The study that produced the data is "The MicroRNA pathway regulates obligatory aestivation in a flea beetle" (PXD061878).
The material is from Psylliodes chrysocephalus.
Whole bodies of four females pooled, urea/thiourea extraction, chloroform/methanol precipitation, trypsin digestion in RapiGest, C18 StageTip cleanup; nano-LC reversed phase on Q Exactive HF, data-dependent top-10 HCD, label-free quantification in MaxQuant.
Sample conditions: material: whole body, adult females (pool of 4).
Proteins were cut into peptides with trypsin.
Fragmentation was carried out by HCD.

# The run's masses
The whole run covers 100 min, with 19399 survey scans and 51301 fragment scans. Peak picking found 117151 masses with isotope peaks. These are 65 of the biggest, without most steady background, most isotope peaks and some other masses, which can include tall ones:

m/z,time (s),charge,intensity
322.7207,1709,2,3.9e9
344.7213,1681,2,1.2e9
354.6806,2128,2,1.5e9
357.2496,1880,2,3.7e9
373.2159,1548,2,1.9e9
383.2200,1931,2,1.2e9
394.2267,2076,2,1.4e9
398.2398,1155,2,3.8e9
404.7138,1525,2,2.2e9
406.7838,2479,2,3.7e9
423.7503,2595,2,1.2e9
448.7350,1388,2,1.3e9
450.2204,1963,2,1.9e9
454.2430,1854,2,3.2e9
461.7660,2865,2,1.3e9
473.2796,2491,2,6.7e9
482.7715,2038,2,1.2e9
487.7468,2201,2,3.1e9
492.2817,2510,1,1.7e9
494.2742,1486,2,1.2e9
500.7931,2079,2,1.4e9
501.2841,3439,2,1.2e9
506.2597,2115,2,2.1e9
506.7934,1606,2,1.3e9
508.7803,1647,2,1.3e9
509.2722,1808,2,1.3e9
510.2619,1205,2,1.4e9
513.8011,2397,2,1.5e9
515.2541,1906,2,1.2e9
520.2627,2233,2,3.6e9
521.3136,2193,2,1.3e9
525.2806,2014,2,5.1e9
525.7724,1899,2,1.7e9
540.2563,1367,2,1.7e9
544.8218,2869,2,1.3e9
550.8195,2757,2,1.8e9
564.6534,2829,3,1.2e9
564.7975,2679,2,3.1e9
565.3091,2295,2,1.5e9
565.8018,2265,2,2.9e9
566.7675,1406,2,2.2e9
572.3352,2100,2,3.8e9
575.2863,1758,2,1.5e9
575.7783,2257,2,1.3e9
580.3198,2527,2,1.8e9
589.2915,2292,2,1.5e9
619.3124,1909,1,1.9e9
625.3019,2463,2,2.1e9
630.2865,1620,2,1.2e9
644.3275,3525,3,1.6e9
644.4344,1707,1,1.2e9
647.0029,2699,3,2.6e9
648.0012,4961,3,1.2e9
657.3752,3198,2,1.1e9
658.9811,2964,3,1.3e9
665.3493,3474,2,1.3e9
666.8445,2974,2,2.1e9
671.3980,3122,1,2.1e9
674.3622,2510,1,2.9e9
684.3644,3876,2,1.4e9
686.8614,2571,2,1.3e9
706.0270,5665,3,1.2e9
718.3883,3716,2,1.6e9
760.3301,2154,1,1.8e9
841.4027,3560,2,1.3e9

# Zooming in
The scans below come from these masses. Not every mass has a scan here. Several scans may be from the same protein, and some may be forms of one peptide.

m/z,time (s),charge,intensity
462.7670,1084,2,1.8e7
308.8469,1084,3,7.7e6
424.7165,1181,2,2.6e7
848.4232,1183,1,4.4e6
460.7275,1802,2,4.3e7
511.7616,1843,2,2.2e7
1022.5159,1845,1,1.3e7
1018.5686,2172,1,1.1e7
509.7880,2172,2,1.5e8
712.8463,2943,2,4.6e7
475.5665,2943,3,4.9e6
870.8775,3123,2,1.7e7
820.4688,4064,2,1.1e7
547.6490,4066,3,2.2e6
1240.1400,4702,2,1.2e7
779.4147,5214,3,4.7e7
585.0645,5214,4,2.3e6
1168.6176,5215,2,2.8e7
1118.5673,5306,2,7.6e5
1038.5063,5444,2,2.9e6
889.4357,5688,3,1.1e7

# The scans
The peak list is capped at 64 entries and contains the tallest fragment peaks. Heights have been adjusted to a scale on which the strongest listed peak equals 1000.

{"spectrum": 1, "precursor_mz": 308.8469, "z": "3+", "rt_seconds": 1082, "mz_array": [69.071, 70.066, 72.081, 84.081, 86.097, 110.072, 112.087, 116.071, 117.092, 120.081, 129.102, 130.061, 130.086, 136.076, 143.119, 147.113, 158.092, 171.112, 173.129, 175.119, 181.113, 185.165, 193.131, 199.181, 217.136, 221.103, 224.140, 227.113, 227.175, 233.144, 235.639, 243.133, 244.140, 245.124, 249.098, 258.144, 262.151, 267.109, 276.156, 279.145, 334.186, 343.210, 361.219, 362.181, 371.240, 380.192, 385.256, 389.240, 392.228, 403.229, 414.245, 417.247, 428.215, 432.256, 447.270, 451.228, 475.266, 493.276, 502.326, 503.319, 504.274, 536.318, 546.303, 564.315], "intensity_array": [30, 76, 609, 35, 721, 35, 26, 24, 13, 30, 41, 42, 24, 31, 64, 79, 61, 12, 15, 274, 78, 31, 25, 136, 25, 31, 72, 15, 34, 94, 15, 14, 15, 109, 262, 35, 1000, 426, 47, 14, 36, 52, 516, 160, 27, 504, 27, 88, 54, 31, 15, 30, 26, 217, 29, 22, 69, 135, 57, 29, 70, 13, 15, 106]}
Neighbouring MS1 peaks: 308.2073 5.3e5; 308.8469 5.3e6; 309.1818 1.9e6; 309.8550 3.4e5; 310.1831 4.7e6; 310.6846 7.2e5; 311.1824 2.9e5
Assignments: 175.119 [y1], 262.151 [y2], 361.219 [y3], 181.113 [y3(2+)], 432.256 [y4], 267.109 [b2], 380.192 [b3], 493.276 [b4], 564.315 [b5], 158.092 [y1-NH3], 244.140 [y2-H2O], 245.124 [y2-NH3], 343.210 [y3-H2O], 414.245 [y4-H2O], 389.240 [y7-H2O(2+)], 249.098 [b2-H2O], 362.181 [b3-H2O], 475.266 [b4-H2O], 546.303 [b5-H2O], 536.318 [a5], 143.119 [int. AV-CO], 171.112 [int. AV], 199.181 [int. IL-CO], 227.175 [int. IL], 258.144 [int. AVS], 72.081 [immonium V], 86.097 [immonium L/I], 110.072 [immonium H], 112.087 [immonium R-NH3]
Possible sequences:
1. EHILAVSR (prob. 99%)
Source protein: Vacuolar proton pump subunit B (PSYICH_LOCUS592, A0A9P0CH32)

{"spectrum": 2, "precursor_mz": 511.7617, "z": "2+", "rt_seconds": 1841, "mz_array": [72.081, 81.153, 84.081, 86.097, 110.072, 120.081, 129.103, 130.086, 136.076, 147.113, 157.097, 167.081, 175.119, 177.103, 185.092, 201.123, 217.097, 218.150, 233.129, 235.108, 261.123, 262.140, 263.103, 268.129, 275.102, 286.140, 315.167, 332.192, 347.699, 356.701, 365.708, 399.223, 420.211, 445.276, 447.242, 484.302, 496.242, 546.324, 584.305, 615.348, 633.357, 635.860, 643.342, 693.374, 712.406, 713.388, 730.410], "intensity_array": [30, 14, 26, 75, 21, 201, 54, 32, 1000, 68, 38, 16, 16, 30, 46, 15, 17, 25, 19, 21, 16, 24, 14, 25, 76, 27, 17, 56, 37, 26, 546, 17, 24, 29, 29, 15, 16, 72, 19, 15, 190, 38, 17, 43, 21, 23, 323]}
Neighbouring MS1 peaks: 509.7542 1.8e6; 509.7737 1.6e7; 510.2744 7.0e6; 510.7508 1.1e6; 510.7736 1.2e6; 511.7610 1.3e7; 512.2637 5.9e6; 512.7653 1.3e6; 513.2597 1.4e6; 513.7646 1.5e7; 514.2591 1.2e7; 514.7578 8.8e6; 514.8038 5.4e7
Assignments: 147.113 [y1], 218.150 [y2], 332.192 [y3], 445.276 [y4], 546.324 [y5], 633.357 [y6], 730.410 [y7], 365.708 [y7(2+)], 447.242 [y8(2+)], 129.103 [y1-H2O], 130.086 [y1-NH3], 201.123 [y2-NH3], 315.167 [y3-NH3], 615.348 [y6-H2O], 712.406 [y7-H2O], 713.388 [y7-NH3], 356.701 [y7-H2O(2+)], 275.102 [b2-H2O], 157.097 [int. PS-CO], 167.081 [int. PS-H2O], 185.092 [int. PS], 233.129 [int. YP-CO], 261.123 [int. YP], 268.129 [int. PST-H2O], 286.140 [int. PST], 399.223 [int. PSTL], 584.305 [int. PSTLNA], 84.081 [immonium K-NH3], 86.097 [immonium L/I], 136.076 [immonium Y]
Possible sequences:
1. (ac)-SYPSTLNAK (prob. 99%)
Source protein: Vacuolar proton pump subunit B (PSYICH_LOCUS592, A0A9P0CH32)

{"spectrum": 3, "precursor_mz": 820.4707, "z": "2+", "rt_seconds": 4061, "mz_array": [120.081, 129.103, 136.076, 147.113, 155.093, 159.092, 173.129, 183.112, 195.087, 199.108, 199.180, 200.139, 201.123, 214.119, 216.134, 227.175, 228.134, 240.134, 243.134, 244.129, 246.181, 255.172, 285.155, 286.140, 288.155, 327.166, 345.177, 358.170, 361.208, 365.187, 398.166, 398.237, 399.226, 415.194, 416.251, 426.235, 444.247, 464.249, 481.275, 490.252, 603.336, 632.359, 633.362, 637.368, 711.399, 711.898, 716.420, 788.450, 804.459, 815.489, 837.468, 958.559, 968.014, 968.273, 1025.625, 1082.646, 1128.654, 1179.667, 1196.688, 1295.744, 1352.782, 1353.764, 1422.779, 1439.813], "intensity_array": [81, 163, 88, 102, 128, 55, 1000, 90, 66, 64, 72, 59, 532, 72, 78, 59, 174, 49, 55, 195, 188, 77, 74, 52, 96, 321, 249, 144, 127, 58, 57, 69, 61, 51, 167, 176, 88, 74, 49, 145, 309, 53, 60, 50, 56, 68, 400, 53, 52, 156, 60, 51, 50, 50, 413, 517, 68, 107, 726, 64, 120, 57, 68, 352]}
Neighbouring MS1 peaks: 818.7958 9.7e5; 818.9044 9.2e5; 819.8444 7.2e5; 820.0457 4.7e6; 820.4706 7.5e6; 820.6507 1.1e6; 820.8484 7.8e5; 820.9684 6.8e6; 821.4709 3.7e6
Assignments: 147.113 [y1], 246.181 [y2], 361.208 [y3], 490.252 [y4], 603.336 [y5], 716.420 [y6], 815.489 [y7], 1025.625 [y9], 1082.646 [y10], 1196.688 [y11], 1352.782 [y13], 1439.813 [y14], 201.123 [b2], 288.155 [b3], 345.177 [b4], 444.247 [b5], 129.103 [y1-H2O], 1179.667 [y11-NH3], 1422.779 [y14-NH3], 711.399 [y14-H2O(2+)], 711.898 [y14-NH3(2+)], 183.112 [b2-H2O], 327.166 [b4-H2O], 426.235 [b5-H2O], 173.129 [a2], 416.251 [a5], 199.180 [int. IL-CO], 214.119 [int. VN], 227.175 [int. IL], 243.134 [int. LE], 244.129 [int. VSG], 358.170 [int. SGVN]
Possible sequences:
1. TVSGVNGPLVILEDVK (prob. 99%)
Source protein: Vacuolar proton pump subunit B (PSYICH_LOCUS592, A0A9P0CH32)

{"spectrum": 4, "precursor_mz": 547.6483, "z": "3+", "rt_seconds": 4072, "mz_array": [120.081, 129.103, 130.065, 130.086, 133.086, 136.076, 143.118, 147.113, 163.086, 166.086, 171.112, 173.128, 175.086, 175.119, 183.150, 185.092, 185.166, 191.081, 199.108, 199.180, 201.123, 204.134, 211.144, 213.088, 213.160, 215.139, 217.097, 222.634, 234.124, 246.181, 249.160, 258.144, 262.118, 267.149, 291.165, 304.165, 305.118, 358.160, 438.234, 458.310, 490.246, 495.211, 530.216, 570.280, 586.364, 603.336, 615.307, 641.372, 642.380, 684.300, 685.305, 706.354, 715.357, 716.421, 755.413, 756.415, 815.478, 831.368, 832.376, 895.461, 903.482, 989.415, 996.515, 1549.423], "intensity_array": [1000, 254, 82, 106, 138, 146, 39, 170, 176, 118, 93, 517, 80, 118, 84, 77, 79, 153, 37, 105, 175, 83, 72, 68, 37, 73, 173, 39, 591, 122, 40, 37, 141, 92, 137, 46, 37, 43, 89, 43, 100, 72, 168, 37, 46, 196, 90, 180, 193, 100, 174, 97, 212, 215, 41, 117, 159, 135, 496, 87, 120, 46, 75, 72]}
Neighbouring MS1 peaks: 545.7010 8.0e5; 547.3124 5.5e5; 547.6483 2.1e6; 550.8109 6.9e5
Assignments: 147.113 [y1], 246.181 [y2], 490.246 [y4], 603.336 [y5], 716.421 [y6], 815.478 [y7], 201.123 [b2], 615.307 [b7], 129.103 [y1-H2O], 130.086 [y1-NH3], 173.128 [a2], 358.160 [int. LED]
Possible sequences:
1. TVSGVNGPLVILEDVK picked at isotope +1 (prob. 99%)
Source protein: Vacuolar proton pump subunit B (PSYICH_LOCUS592, A0A9P0CH32)

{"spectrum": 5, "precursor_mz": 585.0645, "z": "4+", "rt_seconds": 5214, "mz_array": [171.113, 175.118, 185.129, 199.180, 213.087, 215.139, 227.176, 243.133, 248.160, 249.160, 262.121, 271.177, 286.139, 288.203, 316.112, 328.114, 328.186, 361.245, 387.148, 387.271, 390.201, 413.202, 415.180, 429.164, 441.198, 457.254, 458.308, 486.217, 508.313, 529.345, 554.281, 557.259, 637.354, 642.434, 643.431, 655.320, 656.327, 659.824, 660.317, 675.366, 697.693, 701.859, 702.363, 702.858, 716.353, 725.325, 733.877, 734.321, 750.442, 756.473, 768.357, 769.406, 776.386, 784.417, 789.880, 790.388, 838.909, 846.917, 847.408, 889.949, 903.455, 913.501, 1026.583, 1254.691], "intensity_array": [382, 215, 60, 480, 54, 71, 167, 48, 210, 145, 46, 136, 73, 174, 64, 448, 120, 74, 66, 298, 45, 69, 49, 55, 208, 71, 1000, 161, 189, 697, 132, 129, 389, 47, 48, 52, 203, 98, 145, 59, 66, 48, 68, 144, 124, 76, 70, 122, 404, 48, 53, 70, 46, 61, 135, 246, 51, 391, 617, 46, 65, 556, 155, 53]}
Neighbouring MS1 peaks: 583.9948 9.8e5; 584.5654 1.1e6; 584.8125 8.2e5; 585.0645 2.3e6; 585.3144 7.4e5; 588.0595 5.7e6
Assignments: 248.160 [y2], 361.245 [y3], 508.313 [y4], 637.354 [y5], 750.442 [y6], 913.501 [y7], 457.254 [y7(2+)], 1026.583 [y8], 1254.691 [y10], 784.417 [y13(2+)], 171.113 [b2], 656.327 [b7], 769.406 [b8], 286.139 [int. VGE], 316.112 [int. GEE], 328.114 [int. PDD], 387.148 [int. GEEA], 390.201 [int. LEF], 415.180 [int. VGEE], 429.164 [int. TPDD], 441.198 [int. PDDL], 554.281 [int. PDDLL]
Possible sequences:
1. AVVGEEALTPDDLLYLEFLTK picked at isotope +1 (prob. 99%)
Source protein: Vacuolar proton pump subunit B (PSYICH_LOCUS592, A0A9P0CH32)

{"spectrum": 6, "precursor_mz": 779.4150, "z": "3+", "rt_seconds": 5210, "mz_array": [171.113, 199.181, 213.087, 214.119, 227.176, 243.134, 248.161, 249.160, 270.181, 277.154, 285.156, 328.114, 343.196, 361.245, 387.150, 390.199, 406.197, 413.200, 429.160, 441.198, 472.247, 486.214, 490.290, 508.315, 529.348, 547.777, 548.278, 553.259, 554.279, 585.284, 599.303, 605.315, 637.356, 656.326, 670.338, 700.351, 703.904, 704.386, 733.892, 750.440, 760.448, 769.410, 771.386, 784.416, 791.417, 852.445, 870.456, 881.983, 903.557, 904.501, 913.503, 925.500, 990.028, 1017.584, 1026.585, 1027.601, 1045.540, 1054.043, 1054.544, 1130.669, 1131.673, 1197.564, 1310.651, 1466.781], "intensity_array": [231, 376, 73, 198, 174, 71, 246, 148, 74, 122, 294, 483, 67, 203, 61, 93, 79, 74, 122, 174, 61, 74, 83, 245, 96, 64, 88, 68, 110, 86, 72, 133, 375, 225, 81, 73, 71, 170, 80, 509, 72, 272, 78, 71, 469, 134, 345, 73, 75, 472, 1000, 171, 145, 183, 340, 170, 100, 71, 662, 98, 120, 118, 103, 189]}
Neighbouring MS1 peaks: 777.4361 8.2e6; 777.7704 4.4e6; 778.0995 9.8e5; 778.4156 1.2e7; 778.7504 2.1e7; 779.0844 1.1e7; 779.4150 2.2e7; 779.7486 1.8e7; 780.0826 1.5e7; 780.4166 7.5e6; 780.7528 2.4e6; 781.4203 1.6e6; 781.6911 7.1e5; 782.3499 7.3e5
Assignments: 248.161 [y2], 361.245 [y3], 508.315 [y4], 637.356 [y5], 750.440 [y6], 913.503 [y7], 1026.585 [y8], 1466.781 [y12], 733.892 [y12(2+)], 784.416 [y13(2+)], 171.113 [b2], 270.181 [b3], 585.284 [b6], 656.326 [b7], 769.410 [b8], 870.456 [b9], 1197.564 [b12], 1310.651 [b13], 852.445 [b9-H2O], 199.181 [int. LL-CO], 213.087 [int. PD], 227.176 [int. LL], 243.134 [int. LE], 249.160 [int. LY-CO], 277.154 [int. LY], 328.114 [int. PDD], 387.150 [int. GEEA], 390.199 [int. LEF], 406.197 [int. YLE], 429.160 [int. TPDD], 441.198 [int. PDDL], 554.279 [int. PDDLL]
Possible sequences:
1. AVVGEEALTPDDLLYLEFLTK (prob. 99%)
Source protein: Vacuolar proton pump subunit B (PSYICH_LOCUS592, A0A9P0CH32)

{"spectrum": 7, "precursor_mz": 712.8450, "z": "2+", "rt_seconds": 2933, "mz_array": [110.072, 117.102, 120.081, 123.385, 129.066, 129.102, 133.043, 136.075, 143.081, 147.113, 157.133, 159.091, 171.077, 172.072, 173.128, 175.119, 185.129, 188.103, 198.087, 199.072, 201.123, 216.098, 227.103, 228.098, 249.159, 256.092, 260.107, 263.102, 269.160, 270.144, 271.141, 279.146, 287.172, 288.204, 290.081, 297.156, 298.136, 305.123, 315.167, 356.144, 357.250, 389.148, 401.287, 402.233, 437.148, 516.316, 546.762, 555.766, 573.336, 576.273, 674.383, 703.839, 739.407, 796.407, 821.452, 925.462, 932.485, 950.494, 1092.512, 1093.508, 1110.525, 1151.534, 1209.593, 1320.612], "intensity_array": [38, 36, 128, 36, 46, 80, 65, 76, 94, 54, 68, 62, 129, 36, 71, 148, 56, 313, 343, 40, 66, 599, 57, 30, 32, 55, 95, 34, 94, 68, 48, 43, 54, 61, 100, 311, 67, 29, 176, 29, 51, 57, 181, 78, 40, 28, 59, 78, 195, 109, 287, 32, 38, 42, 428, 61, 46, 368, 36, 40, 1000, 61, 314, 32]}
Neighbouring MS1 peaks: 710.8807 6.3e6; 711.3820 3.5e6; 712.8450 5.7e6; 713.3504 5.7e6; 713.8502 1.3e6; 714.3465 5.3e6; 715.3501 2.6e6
Assignments: 175.119 [y1], 288.204 [y2], 401.287 [y3], 516.316 [y4], 573.336 [y5], 674.383 [y6], 821.452 [y7], 950.494 [y8], 1110.525 [y9], 555.766 [y9(2+)], 1209.593 [y10], 216.098 [b2], 315.167 [b3], 932.485 [y8-H2O], 1092.512 [y9-H2O], 1093.508 [y9-NH3], 546.762 [y9-H2O(2+)], 198.087 [b2-H2O], 199.072 [b2-NH3], 297.156 [b3-H2O], 298.136 [b3-NH3], 188.103 [a2], 287.172 [a3], 703.839 [parent-H2O(2+)], 173.128 [int. TV-CO], 201.123 [int. TV], 260.107 [int. VC(cam)], 290.081 [int. C(cam)E], 389.148 [int. VC(cam)E], 437.148 [int. C(cam)EF], 120.081 [immonium F], 133.043 [immonium C(cam)]
Possible sequences:
1. NTVC(cam)EFTGDILR (prob. 99%)
Source protein: Vacuolar proton pump subunit B (PSYICH_LOCUS592, A0A9P0CH32)

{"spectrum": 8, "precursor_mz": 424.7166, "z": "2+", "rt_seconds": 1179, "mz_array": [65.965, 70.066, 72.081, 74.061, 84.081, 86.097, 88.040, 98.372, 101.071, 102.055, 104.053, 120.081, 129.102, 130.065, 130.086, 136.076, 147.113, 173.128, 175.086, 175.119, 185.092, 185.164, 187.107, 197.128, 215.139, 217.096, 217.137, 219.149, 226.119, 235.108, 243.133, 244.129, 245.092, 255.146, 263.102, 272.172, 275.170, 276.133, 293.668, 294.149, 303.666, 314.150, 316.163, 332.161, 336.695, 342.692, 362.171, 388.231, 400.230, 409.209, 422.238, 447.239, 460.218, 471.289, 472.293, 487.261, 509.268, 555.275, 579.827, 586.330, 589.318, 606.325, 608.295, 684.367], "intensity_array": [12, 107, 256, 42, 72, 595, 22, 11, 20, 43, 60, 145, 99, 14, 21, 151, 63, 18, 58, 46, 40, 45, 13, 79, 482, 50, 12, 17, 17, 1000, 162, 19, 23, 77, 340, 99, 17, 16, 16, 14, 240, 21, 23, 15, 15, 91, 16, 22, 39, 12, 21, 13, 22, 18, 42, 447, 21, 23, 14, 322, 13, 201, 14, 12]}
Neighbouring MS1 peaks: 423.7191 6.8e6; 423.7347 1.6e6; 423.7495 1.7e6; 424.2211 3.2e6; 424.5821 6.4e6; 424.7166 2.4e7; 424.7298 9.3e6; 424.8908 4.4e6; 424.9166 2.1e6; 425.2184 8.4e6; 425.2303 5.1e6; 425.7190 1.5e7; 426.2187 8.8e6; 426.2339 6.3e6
Assignments: 175.119 [y1], 272.172 [y2], 400.230 [y3], 487.261 [y4], 586.330 [y5], 293.668 [y5(2+)], 263.102 [b2], 362.171 [b3], 255.146 [y2-NH3], 245.092 [b2-H2O], 88.040 [a1], 235.108 [a2], 187.107 [int. VS], 226.119 [int. QP], 70.066 [immonium P], 72.081 [immonium V], 101.071 [immonium Q], 120.081 [immonium F]
Possible sequences:
1. DFVSQPR (prob. 98%)
Source protein: Vacuolar proton pump subunit B (PSYICH_LOCUS592, A0A9P0CH32)

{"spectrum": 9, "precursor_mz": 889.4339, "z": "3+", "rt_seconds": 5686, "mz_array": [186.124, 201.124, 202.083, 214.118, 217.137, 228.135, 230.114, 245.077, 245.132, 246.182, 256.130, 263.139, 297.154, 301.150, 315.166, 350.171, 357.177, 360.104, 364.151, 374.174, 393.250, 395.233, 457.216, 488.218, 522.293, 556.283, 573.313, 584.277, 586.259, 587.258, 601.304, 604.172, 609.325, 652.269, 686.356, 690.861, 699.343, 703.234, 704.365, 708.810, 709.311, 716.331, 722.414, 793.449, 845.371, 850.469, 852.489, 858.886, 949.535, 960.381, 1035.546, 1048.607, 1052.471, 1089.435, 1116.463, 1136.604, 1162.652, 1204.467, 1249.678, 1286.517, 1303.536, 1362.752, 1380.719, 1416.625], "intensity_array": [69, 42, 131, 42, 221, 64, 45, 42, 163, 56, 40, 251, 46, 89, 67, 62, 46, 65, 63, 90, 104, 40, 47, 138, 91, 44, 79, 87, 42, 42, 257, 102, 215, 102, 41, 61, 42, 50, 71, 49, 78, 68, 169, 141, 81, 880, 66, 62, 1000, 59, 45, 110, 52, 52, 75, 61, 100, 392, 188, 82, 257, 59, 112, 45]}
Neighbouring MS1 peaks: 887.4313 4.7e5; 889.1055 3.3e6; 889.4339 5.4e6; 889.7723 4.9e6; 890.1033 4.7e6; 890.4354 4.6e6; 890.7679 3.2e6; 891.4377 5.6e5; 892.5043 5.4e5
Assignments: none made
Possible sequences: none found

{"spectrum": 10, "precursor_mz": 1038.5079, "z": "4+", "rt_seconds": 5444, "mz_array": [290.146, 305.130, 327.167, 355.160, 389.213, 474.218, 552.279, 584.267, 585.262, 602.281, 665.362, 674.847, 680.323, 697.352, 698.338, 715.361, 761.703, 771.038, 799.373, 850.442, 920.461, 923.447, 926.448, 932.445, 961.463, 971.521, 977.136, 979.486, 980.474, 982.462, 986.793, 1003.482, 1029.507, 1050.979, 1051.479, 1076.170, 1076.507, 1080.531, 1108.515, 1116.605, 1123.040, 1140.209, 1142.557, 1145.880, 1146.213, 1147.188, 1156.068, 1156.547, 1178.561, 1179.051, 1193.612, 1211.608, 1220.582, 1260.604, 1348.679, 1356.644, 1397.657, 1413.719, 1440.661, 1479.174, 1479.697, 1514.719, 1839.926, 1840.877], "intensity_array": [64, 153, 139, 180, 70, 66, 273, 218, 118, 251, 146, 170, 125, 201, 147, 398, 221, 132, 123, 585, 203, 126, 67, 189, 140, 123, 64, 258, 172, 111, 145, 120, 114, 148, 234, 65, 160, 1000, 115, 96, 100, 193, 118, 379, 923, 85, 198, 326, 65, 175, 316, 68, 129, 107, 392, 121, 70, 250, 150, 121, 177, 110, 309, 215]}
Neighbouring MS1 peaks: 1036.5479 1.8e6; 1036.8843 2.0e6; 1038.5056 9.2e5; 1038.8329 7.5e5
Assignments: 290.146 [y2], 389.213 [y3], 552.279 [y4], 665.362 [y5], 850.442 [y7], 979.486 [y8], 1080.531 [y9], 1193.612 [y10], 1413.719 [y12], 1514.719 [y13], 1839.926 [y16], 920.461 [y16(2+)], 1076.507 [y28(3+)], 1260.604 [y33(3+)], 1051.479 [b19(2+)], 1156.547 [b21(2+)], 1479.697 [b27(2+)], 961.463 [y8-H2O], 698.338 [y12-H2O(2+)], 355.160 [b4-NH3], 584.267 [b6-NH3], 697.352 [b7-NH3]
Possible sequences:
1. NGSITQIPILTM(ox)PNDDITHPIPDLTGYITEGQIYVDR and an aluminium ion in place of three protons (+23.958 Da), position not fixed by the fragments (prob. 40%)
2. something unlisted (prob. 60%)
Source protein: Vacuolar proton pump subunit B (PSYICH_LOCUS592, A0A9P0CH32), if the peptide is right

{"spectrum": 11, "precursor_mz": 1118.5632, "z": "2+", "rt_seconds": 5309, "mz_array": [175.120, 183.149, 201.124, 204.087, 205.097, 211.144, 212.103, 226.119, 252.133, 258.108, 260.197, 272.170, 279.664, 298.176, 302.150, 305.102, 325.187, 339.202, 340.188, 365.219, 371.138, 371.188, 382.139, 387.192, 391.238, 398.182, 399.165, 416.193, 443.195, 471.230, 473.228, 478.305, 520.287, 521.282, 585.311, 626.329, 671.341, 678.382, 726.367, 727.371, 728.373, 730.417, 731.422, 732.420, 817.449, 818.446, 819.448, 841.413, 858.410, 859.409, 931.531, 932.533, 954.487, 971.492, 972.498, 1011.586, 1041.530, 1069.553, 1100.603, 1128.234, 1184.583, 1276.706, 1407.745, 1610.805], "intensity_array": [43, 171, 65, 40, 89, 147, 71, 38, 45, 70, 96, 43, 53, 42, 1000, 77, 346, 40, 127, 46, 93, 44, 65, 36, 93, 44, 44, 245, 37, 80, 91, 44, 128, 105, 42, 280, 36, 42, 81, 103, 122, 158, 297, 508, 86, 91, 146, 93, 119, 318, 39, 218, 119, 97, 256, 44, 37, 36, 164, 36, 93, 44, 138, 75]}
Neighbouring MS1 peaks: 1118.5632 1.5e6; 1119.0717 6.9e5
Assignments: 205.097 [y1], 302.150 [y2], 416.193 [y3], 626.329 [y5], 252.133 [b3], 365.219 [b4], 478.305 [b5], 678.382 [b7], 1069.553 [b10], 1184.583 [b11], 1610.805 [b15], 398.182 [y3-H2O], 399.165 [y3-NH3], 325.187 [int. PIN], 339.202 [int. QPI]
Possible sequences:
1. GPPILAEDYLDIQGQPINPW (prob. 99%)
Source protein: Vacuolar proton pump subunit B (PSYICH_LOCUS592, A0A9P0CH32)

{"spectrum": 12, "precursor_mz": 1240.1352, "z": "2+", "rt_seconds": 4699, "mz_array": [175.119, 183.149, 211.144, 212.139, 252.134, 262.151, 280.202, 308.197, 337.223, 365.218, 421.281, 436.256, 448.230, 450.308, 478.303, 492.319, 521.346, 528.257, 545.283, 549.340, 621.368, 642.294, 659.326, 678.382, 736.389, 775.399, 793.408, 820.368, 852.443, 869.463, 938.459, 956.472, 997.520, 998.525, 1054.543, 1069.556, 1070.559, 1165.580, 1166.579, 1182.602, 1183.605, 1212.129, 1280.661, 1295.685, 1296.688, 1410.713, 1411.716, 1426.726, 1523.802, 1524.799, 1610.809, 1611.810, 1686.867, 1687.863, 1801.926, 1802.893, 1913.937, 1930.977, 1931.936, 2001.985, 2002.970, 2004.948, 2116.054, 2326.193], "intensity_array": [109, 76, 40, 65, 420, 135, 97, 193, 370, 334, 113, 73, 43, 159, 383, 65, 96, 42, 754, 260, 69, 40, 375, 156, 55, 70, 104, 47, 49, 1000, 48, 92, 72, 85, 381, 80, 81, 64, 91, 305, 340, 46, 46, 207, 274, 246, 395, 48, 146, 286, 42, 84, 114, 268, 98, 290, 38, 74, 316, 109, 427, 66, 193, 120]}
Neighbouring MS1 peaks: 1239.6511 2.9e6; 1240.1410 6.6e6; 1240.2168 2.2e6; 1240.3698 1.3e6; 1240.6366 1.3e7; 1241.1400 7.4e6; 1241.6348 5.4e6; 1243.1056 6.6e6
Against scan 11, this peptide measures about 243.14 Da heavier. Shared peaks include scan 11's b3, b4, b5, b7, b10 and b15. Shifted by that mass: that scan's y1 to 448.230 (y3 here), y2 to 545.283 (y4 here), y3 to 659.326 (y5 here), y5 to 869.463 (y7 here).
Assignments: 175.119 [y1], 262.151 [y2], 448.230 [y3], 545.283 [y4], 659.326 [y5], 869.463 [y7], 997.520 [y8], 1054.543 [y9], 1182.602 [y10], 1295.685 [y11], 1410.713 [y12], 1523.802 [y13], 1686.867 [y14], 252.134 [b3], 365.218 [b4], 478.303 [b5], 549.340 [b6], 678.382 [b7], 793.408 [b8], 956.472 [b9], 1069.556 [b10], 1610.809 [b15], 528.257 [y4-NH3], 642.294 [y5-NH3], 852.443 [y7-NH3], 1165.580 [y10-NH3], 775.399 [b8-H2O], 938.459 [b9-H2O], 1166.579 [b11-H2O], 337.223 [a4], 450.308 [a5], 521.346 [a6], 183.149 [int. PI-CO], 211.144 [int. PI], 308.197 [int. PPI], 421.281 [int. PPIL], 492.319 [int. PPILA], 998.525 [y8 iso1], 1070.559 [b10 iso1], 1183.605 [y10 iso1], 1296.688 [y11 iso1], 1411.716 [y12 iso1]
Possible sequences:
1. GPPILAEDYLDIQGQPINPWSR (prob. 99%)
Source protein: Vacuolar proton pump subunit B (PSYICH_LOCUS592, A0A9P0CH32)

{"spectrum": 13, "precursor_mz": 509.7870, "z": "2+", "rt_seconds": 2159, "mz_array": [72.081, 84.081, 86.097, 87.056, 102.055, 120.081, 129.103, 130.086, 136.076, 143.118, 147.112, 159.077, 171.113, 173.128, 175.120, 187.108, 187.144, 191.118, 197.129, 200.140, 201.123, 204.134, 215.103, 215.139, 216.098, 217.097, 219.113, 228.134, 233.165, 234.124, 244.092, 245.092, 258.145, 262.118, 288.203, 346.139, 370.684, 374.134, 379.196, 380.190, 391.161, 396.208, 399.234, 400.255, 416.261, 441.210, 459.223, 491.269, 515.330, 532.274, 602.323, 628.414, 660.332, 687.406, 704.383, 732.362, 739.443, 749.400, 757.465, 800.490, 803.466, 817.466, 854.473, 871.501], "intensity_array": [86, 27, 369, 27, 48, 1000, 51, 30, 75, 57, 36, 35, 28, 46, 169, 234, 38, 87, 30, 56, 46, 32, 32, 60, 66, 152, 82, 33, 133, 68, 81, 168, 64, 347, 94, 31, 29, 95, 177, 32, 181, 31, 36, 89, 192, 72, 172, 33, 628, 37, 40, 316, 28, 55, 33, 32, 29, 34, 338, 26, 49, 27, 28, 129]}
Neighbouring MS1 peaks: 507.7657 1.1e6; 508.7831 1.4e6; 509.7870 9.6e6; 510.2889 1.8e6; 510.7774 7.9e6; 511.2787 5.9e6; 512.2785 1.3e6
Assignments: 175.120 [y1], 288.203 [y2], 416.261 [y3], 515.330 [y4], 628.414 [y5], 871.501 [y7], 262.118 [b2], 391.161 [b3], 399.234 [y3-NH3], 739.443 [y6-H2O], 854.473 [y7-NH3], 245.092 [b2-NH3], 374.134 [b3-NH3], 234.124 [a2], 200.140 [int. VQ-CO], 216.098 [int. NE-CO], 228.134 [int. VQ], 244.092 [int. NE], 72.081 [immonium V], 86.097 [immonium L/I], 87.056 [immonium N], 102.055 [immonium E], 120.081 [immonium F]
Possible sequences:
1. FNEIVQLR (prob. 99%)
Source protein: Vacuolar proton pump subunit B (PSYICH_LOCUS592, A0A9P0CH32)

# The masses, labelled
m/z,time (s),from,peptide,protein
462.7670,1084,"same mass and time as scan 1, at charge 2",EHILAVSR,Vacuolar proton pump subunit B (A0A9P0CH32)
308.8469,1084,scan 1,EHILAVSR,Vacuolar proton pump subunit B (A0A9P0CH32)
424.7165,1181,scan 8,DFVSQPR,Vacuolar proton pump subunit B (A0A9P0CH32)
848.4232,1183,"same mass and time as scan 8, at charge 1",DFVSQPR,Vacuolar proton pump subunit B (A0A9P0CH32)
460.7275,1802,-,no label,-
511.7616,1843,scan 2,(ac)-SYPSTLNAK,Vacuolar proton pump subunit B (A0A9P0CH32)
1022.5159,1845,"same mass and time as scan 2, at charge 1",(ac)-SYPSTLNAK,Vacuolar proton pump subunit B (A0A9P0CH32)
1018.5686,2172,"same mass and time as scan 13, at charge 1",FNEIVQLR,Vacuolar proton pump subunit B (A0A9P0CH32)
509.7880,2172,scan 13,FNEIVQLR,Vacuolar proton pump subunit B (A0A9P0CH32)
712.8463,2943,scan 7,NTVC(cam)EFTGDILR,Vacuolar proton pump subunit B (A0A9P0CH32)
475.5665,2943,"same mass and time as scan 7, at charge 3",NTVC(cam)EFTGDILR,Vacuolar proton pump subunit B (A0A9P0CH32)
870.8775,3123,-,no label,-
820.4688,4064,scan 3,TVSGVNGPLVILEDVK,Vacuolar proton pump subunit B (A0A9P0CH32)
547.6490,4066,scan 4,TVSGVNGPLVILEDVK picked at isotope +1,Vacuolar proton pump subunit B (A0A9P0CH32)
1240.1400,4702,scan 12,GPPILAEDYLDIQGQPINPWSR,Vacuolar proton pump subunit B (A0A9P0CH32)
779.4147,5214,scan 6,AVVGEEALTPDDLLYLEFLTK,Vacuolar proton pump subunit B (A0A9P0CH32)
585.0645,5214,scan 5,AVVGEEALTPDDLLYLEFLTK picked at isotope +1,Vacuolar proton pump subunit B (A0A9P0CH32)
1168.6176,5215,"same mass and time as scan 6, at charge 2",AVVGEEALTPDDLLYLEFLTK,Vacuolar proton pump subunit B (A0A9P0CH32)
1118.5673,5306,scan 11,GPPILAEDYLDIQGQPINPW,Vacuolar proton pump subunit B (A0A9P0CH32)
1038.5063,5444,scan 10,NGSITQIPILTM(ox)PNDDITHPIPDLTGYITEGQIYVDR with an aluminium ion in place of three protons (+23.958 Da); the site is not settled (only a guess),"Vacuolar proton pump subunit B (A0A9P0CH32), if the peptide is right"
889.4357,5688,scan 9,no label,-

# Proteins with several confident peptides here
- Scans 1, 2, 3, 4, 5, 6, 7, 8, 11, 12 and 13: 9 peptides of Vacuolar proton pump subunit B (PSYICH_LOCUS592, A0A9P0CH32). These scans cover residues 2-10, 15-29, 34-49, 53-60, 94-105, 127-148 and 423-443 of its 496 residues. Scan 10 may belong here too.